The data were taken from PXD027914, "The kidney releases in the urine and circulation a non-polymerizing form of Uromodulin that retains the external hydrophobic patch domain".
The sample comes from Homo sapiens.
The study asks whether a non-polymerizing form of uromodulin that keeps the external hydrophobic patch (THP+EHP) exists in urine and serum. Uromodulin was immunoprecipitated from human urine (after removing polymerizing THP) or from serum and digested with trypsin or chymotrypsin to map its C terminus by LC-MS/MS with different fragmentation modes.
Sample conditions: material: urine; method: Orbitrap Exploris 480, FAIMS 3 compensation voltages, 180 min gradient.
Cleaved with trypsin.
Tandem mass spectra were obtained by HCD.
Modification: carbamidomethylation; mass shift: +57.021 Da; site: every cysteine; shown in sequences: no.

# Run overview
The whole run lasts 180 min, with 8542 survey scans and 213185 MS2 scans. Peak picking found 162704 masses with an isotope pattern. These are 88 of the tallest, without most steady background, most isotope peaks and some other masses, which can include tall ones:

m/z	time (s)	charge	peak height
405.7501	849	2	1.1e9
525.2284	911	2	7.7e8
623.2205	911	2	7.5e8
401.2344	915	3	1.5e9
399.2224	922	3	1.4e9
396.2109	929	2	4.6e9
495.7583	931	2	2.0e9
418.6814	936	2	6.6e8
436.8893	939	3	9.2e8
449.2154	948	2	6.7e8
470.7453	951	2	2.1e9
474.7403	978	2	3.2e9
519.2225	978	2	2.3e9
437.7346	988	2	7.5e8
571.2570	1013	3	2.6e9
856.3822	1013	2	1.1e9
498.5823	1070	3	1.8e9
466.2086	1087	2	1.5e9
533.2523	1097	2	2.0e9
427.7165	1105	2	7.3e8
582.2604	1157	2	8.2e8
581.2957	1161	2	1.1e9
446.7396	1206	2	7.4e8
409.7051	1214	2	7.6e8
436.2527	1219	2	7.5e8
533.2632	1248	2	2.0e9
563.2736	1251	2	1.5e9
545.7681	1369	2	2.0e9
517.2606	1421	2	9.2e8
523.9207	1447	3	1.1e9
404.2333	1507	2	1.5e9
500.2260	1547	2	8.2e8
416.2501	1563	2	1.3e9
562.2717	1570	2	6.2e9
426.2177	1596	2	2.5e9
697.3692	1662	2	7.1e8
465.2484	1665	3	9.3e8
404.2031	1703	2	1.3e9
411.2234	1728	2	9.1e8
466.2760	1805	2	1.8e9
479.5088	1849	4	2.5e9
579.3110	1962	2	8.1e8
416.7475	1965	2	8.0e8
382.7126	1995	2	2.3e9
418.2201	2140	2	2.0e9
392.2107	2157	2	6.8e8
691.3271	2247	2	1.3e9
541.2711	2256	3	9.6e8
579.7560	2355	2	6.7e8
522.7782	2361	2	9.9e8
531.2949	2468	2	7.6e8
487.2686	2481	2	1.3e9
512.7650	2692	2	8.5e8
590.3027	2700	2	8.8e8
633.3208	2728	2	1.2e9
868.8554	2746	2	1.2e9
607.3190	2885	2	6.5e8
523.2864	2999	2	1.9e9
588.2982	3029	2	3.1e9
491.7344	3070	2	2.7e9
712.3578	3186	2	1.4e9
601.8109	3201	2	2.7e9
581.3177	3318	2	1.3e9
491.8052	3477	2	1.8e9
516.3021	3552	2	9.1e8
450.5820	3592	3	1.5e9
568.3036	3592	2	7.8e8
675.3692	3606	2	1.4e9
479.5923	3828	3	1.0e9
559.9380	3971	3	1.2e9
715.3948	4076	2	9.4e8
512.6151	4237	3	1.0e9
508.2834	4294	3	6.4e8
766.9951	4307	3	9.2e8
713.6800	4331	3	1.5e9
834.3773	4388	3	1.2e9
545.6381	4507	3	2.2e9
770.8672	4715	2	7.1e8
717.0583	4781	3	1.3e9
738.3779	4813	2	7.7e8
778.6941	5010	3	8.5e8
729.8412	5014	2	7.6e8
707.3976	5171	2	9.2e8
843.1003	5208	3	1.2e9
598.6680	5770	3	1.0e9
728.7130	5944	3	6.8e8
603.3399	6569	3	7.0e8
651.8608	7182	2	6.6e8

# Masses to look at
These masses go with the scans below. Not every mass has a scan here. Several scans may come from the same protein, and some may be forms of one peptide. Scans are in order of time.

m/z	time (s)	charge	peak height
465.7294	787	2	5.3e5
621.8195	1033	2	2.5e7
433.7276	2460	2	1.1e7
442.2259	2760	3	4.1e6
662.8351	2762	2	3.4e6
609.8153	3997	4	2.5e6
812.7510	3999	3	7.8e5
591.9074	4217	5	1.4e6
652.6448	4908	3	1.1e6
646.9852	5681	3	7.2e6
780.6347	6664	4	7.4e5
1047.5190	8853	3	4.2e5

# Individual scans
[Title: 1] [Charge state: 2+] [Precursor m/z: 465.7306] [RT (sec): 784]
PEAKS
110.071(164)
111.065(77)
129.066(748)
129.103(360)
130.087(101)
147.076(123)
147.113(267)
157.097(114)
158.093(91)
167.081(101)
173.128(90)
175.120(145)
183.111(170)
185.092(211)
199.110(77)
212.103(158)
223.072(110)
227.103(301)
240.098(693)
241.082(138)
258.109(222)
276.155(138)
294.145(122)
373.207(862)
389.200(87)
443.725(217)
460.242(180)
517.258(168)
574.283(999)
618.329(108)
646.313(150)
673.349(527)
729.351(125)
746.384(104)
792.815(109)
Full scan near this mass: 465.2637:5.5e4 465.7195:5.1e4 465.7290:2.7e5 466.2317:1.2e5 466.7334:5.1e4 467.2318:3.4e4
What each peak is: 147.113 y1; 276.155 y2; 373.207 y3; 460.242 y4; 517.258 y5; 574.283 y6; 673.349 y7; 258.109 b2; 129.103 y1-H2O; 130.087 y1-NH3; 240.098 b2-H2O; 241.082 b2-NH3; 157.097 int(VG); 167.081 int(SP-H2O); 185.092 int(SP); 227.103 int(PE)
Proposed sequence: EQVGGSPEK, very strong
Protein: Complement C4-B (C4B, P0C0L5) (or a close relative)

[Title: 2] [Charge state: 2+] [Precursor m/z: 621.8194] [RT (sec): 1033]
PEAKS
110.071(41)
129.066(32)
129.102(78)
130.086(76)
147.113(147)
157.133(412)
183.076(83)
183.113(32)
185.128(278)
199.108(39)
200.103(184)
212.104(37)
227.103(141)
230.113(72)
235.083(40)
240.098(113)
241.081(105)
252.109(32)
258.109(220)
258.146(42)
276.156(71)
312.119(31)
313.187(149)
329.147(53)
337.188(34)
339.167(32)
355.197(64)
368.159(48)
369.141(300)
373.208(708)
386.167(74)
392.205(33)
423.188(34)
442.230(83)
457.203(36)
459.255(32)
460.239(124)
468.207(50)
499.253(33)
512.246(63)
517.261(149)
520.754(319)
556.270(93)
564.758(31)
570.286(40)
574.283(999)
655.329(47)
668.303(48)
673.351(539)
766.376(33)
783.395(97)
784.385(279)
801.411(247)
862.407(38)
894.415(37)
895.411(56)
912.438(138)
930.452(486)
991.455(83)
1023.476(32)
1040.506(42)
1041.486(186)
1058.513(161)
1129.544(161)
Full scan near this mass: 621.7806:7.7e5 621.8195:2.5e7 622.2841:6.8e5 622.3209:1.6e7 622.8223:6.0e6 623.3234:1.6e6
Relative to scan 1, the neutral mass is about 312.18 Da heavier. Shared peaks include that scan's y1, y2, y3, y4, y5, y6 and y7. Moved by the same mass: scan 1's b2 to 570.286 (b5 here).
What each peak is: 147.113 y1; 276.156 y2; 373.208 y3; 460.239 y4; 517.261 y5; 574.283 y6; 673.351 y7; 801.411 y8; 930.452 y9; 1058.513 y10; 1129.544 y11; 185.128 b2; 313.187 b3; 442.230 b4; 570.286 b5; 783.395 b8; 129.102 y1-H2O; 130.086 y1-NH3; 258.146 y2-H2O; 355.197 y3-H2O; 499.253 y5-H2O; 556.270 y6-H2O; 784.385 y8-NH3; 392.205 y8-H2O^2; 912.438 y9-H2O; 1040.506 y10-H2O; 1041.486 y10-NH3; 520.754 y10-H2O^2; 766.376 b8-NH3; 157.133 a2; 199.108 int(PE-CO); 200.103 int(AQ); 227.103 int(PE); 230.113 int(QE-CO); 240.098 int(QE-H2O); 258.109 int(QE); 329.147 int(AQE); 368.159 int(QEQ-H2O); 386.167 int(QEQ); 457.203 int(AQEQ)
Proposed sequence: LAQEQVGGSPEK, very strong
Protein: Complement C4-B (C4B, P0C0L5) (or a close relative)

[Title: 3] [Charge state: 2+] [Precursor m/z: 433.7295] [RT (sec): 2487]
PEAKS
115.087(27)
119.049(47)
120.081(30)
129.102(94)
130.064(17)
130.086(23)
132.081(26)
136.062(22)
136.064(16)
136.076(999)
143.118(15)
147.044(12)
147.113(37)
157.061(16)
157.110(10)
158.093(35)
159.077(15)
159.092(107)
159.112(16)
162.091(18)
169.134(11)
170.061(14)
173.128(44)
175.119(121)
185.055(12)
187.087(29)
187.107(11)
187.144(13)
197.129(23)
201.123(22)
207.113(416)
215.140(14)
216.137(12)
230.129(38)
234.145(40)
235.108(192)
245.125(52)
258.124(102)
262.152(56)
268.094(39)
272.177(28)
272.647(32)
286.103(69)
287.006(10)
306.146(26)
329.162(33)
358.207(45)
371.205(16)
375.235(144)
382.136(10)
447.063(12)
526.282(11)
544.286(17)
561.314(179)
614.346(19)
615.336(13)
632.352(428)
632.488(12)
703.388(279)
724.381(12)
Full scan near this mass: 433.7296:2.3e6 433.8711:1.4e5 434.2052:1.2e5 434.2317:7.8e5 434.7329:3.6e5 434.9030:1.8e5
What each peak is: 175.119 y1; 262.152 y2; 375.235 y3; 561.314 y4; 632.352 y5; 703.388 y6; 235.108 b2; 306.146 b3; 157.110 y1-H2O; 158.093 y1-NH3; 245.125 y2-NH3; 358.207 y3-NH3; 544.286 y4-NH3; 272.647 y4-NH3^2; 614.346 y5-H2O; 207.113 a2; 173.128 int(LS-CO); 201.123 int(LS); 230.129 int(AW-CO); 258.124 int(AW); 329.162 int(AAW); 371.205 int(AWL); 136.076 imm(Y); 159.092 imm(W)
Proposed sequence: YAAWLSR, very strong
Protein: Complement C4-B (C4B, P0C0L5) (or a close relative)

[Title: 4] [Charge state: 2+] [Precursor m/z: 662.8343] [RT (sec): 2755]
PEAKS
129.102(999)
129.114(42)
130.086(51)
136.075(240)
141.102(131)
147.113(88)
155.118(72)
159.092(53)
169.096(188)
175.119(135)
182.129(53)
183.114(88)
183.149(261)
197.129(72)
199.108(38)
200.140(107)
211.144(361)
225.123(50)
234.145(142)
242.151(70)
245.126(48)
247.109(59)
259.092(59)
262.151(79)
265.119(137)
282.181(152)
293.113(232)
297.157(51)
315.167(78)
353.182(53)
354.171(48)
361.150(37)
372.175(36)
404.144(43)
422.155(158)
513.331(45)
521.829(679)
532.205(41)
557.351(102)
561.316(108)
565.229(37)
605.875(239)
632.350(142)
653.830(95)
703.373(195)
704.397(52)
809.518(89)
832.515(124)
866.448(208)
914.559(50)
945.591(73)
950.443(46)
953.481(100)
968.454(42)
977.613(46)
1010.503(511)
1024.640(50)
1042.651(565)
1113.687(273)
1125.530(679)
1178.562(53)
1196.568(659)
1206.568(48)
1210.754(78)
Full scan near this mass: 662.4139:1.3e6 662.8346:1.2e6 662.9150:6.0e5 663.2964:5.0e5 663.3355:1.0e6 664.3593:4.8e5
Relative to scan 3, this peptide measures about 458.21 Da heavier. The peaks in common include that scan's y1, y2, y4 and y5.
What each peak is: 175.119 y1; 262.151 y2; 561.316 y4; 632.350 y5; 866.448 y7; 953.481 y8; 1010.503 y9; 1125.530 y10; 1196.568 y11; 200.140 b2; 315.167 b3; 950.443 b9; 245.126 y2-NH3; 1178.562 y11-H2O; 182.129 b2-H2O; 183.114 b2-NH3; 297.157 b3-H2O; 653.830 precursor-H2O^2; 129.114 imm(R); 136.075 imm(Y); 159.092 imm(W)
Proposed sequence: KADGSYAAWLSR, very strong
Protein: Complement C4-B (C4B, P0C0L5) (or a close relative)

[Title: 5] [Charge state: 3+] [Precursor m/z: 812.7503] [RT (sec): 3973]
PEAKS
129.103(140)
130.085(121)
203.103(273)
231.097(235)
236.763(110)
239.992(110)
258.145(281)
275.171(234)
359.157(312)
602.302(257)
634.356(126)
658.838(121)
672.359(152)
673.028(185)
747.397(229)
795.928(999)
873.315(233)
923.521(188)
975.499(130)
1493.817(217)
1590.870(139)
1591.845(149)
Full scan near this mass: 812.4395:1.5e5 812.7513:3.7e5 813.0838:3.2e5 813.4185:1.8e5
What each peak is: 275.171 y2; 923.521 y8; 634.356 y11^2; 1493.817 y13; 747.397 y13^2; 1590.870 y14; 795.928 y14^2; 231.097 b2; 359.157 b3; 129.103 y1-H2O; 130.085 y1-NH3; 258.145 y2-NH3; 203.103 a2
Proposed sequence: TEQWSTLPPETKDHAVDLIQK, strong
Protein: Complement C4-B (C4B, P0C0L5) (or a close relative)

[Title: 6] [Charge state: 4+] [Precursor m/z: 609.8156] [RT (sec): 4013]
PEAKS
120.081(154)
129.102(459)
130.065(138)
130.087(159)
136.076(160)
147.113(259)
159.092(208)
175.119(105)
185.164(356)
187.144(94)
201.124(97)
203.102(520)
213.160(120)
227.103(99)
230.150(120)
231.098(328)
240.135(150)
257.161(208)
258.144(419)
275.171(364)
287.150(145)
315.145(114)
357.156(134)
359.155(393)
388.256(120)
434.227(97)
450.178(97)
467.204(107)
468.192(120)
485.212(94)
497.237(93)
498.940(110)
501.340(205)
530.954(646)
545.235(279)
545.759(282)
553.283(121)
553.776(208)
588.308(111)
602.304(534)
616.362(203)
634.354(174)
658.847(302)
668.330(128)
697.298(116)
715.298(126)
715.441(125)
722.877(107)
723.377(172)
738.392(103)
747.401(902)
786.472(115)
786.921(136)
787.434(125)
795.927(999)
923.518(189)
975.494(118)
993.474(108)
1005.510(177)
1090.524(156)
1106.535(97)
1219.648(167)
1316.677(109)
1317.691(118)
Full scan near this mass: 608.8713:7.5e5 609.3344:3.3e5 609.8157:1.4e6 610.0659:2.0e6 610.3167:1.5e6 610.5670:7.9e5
The same neutral mass as scan 5, at another charge. The peaks in common include that scan's b2, b3, y2, y11^2, y13^2 and y14^2.
What each peak is: 147.113 y1; 275.171 y2; 388.256 y3; 501.340 y4; 616.362 y5; 715.441 y6; 786.472 y7; 634.354 y11^2; 747.401 y13^2; 795.927 y14^2; 530.954 y14^3; 231.098 b2; 359.155 b3; 545.235 b4; 129.102 y1-H2O; 130.087 y1-NH3; 257.161 y2-H2O; 258.144 y2-NH3; 738.392 y13-H2O^2; 786.921 y14-H2O^2; 715.298 b6-H2O; 203.102 a2; 227.103 int(PE); 230.150 int(TK); 287.150 int(QW-CO); 315.145 int(QW); 159.092 imm(W)
Proposed sequence: TEQWSTLPPETKDHAVDLIQK, very strong
Protein: Complement C4-B (C4B, P0C0L5) (or a close relative)

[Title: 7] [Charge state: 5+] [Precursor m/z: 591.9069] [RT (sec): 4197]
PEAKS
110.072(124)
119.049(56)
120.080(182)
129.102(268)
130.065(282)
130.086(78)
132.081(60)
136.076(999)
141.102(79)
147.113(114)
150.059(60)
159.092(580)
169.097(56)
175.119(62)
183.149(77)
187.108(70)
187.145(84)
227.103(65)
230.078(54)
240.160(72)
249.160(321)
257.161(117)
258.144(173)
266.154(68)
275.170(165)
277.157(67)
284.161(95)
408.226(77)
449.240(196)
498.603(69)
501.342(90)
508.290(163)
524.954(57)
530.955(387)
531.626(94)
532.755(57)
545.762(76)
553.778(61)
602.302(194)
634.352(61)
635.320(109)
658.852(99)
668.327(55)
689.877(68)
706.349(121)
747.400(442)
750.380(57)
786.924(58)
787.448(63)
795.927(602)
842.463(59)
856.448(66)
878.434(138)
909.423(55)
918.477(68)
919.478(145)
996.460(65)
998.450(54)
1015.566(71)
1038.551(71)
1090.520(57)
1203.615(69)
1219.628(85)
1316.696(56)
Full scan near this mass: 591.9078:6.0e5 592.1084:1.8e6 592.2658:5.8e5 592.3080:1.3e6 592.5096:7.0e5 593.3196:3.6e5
Compared with scan 6, this peptide measures about 519.26 Da heavier. Recurring here: scan 6's y1, y2, y4, y11^2, y13^2, y14^2 and y14^3. Moved by the same mass: that scan's b3 to 878.434 (b7 here).
What each peak is: 147.113 y1; 275.170 y2; 501.342 y4; 1038.551 y9; 634.352 y11^2; 747.400 y13^2; 498.603 y13^3; 795.927 y14^2; 530.955 y14^3; 277.157 b2; 878.434 b7; 532.755 b8^2; 129.102 y1-H2O; 130.086 y1-NH3; 257.161 y2-H2O; 258.144 y2-NH3; 689.877 y12-H2O^2; 786.924 y14-H2O^2; 249.160 a2; 227.103 int(PE); 668.327 int(PPETKD); 110.072 imm(H); 136.076 imm(Y); 159.092 imm(W)
Proposed sequence: YLDKTEQWSTLPPETKDHAVDLIQK, strong
Protein: Complement C4-B (C4B, P0C0L5) (or a close relative)

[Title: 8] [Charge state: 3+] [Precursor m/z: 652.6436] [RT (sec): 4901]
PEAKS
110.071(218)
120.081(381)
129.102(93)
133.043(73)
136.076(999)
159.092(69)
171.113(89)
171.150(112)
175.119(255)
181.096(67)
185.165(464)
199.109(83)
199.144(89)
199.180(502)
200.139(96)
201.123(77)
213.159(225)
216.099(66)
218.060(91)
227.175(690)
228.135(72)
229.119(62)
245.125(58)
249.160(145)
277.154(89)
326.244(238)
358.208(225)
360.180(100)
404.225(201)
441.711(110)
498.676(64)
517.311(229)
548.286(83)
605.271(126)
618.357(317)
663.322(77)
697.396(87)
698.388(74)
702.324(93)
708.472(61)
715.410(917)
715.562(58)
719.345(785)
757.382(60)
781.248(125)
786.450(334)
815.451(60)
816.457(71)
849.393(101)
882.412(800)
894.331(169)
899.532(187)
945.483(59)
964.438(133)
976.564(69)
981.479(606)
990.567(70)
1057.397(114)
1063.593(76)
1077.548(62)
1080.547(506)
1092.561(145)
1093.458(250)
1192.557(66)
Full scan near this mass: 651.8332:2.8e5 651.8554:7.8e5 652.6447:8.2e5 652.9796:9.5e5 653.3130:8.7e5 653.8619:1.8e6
What each peak is: 175.119 y1; 404.225 y4; 517.311 y5; 618.357 y6; 715.410 y7; 358.208 y7^2; 786.450 y8; 899.532 y9; 218.060 b2; 781.248 b7; 894.331 b8; 1057.397 b9; 245.125 y2-NH3; 697.396 y7-H2O; 698.388 y7-NH3; 133.043 imm(C(cam)); 136.076 imm(Y)
Proposed sequence: GCGEQ[+0.9840]TM[+15.9949]IYLAPTLAASR, strong
Protein: Complement C4-B (C4B, P0C0L5) (or a close relative)

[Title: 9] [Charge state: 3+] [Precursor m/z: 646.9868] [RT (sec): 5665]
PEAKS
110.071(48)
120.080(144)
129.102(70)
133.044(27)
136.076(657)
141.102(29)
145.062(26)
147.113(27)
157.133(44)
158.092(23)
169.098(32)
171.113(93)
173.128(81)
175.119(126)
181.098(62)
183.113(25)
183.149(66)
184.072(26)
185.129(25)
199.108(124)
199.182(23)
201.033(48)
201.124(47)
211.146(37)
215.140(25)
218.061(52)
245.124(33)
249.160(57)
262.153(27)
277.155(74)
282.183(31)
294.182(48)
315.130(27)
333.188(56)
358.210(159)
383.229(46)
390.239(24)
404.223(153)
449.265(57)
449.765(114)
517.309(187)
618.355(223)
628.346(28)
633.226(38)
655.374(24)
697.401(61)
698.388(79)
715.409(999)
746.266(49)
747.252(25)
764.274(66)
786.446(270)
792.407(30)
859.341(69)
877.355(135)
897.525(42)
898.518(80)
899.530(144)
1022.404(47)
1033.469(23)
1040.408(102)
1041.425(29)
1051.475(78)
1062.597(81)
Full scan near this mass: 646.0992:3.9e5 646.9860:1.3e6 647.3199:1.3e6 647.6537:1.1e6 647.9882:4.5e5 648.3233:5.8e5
Relative to scan 8, the neutral mass is about 16.97 Da lighter. Recurring here: scan 8's y1, y4, y5, y6, y7, y7^2, y8 and y9. Shifted by that mass: scan 8's b7 to 764.274, b8 to 877.355, b9 to 1040.408.
What each peak is: 175.119 y1; 262.153 y2; 333.188 y3; 404.223 y4; 517.309 y5; 618.355 y6; 715.409 y7; 358.210 y7^2; 786.446 y8; 899.530 y9; 1062.597 y10; 218.061 b2; 633.226 b6; 764.274 b7; 877.355 b8; 1040.408 b9; 158.092 y1-NH3; 245.124 y2-NH3; 697.401 y7-H2O; 698.388 y7-NH3; 746.266 b7-H2O; 747.252 b7-NH3; 859.341 b8-H2O; 1022.404 b9-H2O; 141.102 int(AP-CO); 157.133 int(LA-CO); 169.098 int(AP); 171.113 int(PT-CO); 181.098 int(PT-H2O); 185.129 int(LA); 199.108 int(PT); 215.140 int(TL); 249.160 int(IY-CO); 277.155 int(IY); 282.183 int(LAP); 315.130 int(GEQ); 383.229 int(LAPT); 390.239 int(IYL); 133.044 imm(C(cam)); 136.076 imm(Y)
Proposed sequence: GCGEQTMIYLAPTLAASR, very strong
Protein: Complement C4-B (C4B, P0C0L5) (or a close relative)

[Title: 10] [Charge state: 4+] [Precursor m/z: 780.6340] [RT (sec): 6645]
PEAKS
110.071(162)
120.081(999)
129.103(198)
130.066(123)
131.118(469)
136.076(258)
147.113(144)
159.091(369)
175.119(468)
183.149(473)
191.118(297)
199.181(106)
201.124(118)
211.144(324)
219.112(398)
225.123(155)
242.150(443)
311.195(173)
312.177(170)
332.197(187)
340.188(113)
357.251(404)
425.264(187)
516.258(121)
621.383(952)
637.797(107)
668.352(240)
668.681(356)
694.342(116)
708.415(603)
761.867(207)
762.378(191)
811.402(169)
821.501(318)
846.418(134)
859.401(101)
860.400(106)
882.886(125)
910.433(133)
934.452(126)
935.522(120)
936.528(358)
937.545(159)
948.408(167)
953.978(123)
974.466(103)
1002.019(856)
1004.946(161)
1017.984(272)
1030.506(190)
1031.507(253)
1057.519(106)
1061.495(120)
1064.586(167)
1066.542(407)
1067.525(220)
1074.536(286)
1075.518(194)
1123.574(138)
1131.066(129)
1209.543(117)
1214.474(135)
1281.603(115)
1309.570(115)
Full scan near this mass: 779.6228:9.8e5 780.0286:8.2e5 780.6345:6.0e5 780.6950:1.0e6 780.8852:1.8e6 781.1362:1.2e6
What each peak is: 175.119 y1; 312.177 y2; 425.264 y3; 621.383 y5; 311.195 y5^2; 708.415 y6; 821.501 y7; 936.528 y8; 1064.586 y9; 846.418 y15^2; 910.433 y16^2; 974.466 y17^2; 1017.984 y18^2; 1074.536 y19^2; 1131.066 y20^2; 242.150 b2; 859.401 b7; 225.123 b2-NH3; 201.124 int(LS); 110.071 imm(H); 120.081 imm(F); 159.091 imm(W); 860.400 b7 iso1
Proposed sequence: LQETSNWLLSQQQADGSFQDLSPVIHR and a sodium ion in place of a proton (+21.982 Da), position not fixed by the fragments, strong
Protein: Complement C4-B (C4B, P0C0L5)

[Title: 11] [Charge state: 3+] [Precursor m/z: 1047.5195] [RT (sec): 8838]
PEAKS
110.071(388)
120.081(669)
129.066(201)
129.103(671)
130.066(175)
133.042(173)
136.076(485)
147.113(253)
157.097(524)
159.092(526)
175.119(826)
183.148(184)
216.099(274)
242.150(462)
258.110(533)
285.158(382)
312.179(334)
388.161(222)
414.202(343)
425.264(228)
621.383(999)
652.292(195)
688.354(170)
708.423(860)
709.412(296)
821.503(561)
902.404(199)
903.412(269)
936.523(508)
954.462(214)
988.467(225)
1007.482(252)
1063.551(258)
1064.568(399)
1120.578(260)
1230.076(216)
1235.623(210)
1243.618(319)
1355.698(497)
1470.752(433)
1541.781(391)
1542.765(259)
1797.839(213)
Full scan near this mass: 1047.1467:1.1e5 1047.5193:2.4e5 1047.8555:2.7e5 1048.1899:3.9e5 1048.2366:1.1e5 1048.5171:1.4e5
Compared with scan 10, the neutral mass is about 21.03 Da heavier. The peaks in common include that scan's y1, y2, y3, y5, y6, y7, y8 and y9.
What each peak is: 175.119 y1; 312.179 y2; 425.264 y3; 621.383 y5; 708.423 y6; 821.503 y7; 936.523 y8; 1064.568 y9; 1355.698 y12; 1470.752 y13; 1541.781 y14; 1063.551 y19^2; 157.097 b1; 285.158 b2; 414.202 b3; 902.404 b7; 954.462 y17-H2O^2; 129.103 a1; 216.099 int(SQ); 258.110 int(QE); 388.161 int(SNW); 110.071 imm(H); 120.081 imm(F); 159.092 imm(W)
Proposed sequence: [+43.0058]-LQETSNWLLSQQQADGSFQDLSPVIHR, strong
Protein: Complement C4-B (C4B, P0C0L5)

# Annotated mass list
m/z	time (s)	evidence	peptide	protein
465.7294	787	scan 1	EQVGGSPEK	C4B (or a close relative)
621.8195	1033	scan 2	LAQEQVGGSPEK	C4B (or a close relative)
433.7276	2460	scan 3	YAAWLSR	C4B (or a close relative)
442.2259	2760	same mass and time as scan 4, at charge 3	KADGSYAAWLSR	C4B (or a close relative)
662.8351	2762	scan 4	KADGSYAAWLSR	C4B (or a close relative)
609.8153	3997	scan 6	TEQWSTLPPETKDHAVDLIQK	C4B (or a close relative)
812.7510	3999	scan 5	TEQWSTLPPETKDHAVDLIQK	C4B (or a close relative)
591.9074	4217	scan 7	YLDKTEQWSTLPPETKDHAVDLIQK	C4B (or a close relative)
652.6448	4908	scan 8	GCGEQ[+0.9840]TM[+15.9949]IYLAPTLAASR	C4B (or a close relative)
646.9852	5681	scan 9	GCGEQTMIYLAPTLAASR	C4B (or a close relative)
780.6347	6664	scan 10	LQETSNWLLSQQQADGSFQDLSPVIHR and a sodium ion in place of a proton (+21.982 Da), position not fixed by the fragments	C4B
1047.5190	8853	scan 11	[+43.0058]-LQETSNWLLSQQQADGSFQDLSPVIHR	C4B

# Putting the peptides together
- Scans 1, 2, 3, 4, 5, 6, 7, 8, 9, 10 and 11: 8 peptides of Complement C4-B (C4B, P0C0L5). These scans cover residues 1009-1051, 1061-1072 and 1088-1126 of its 1744 residues. 7 of the peptides could also come from a close relative.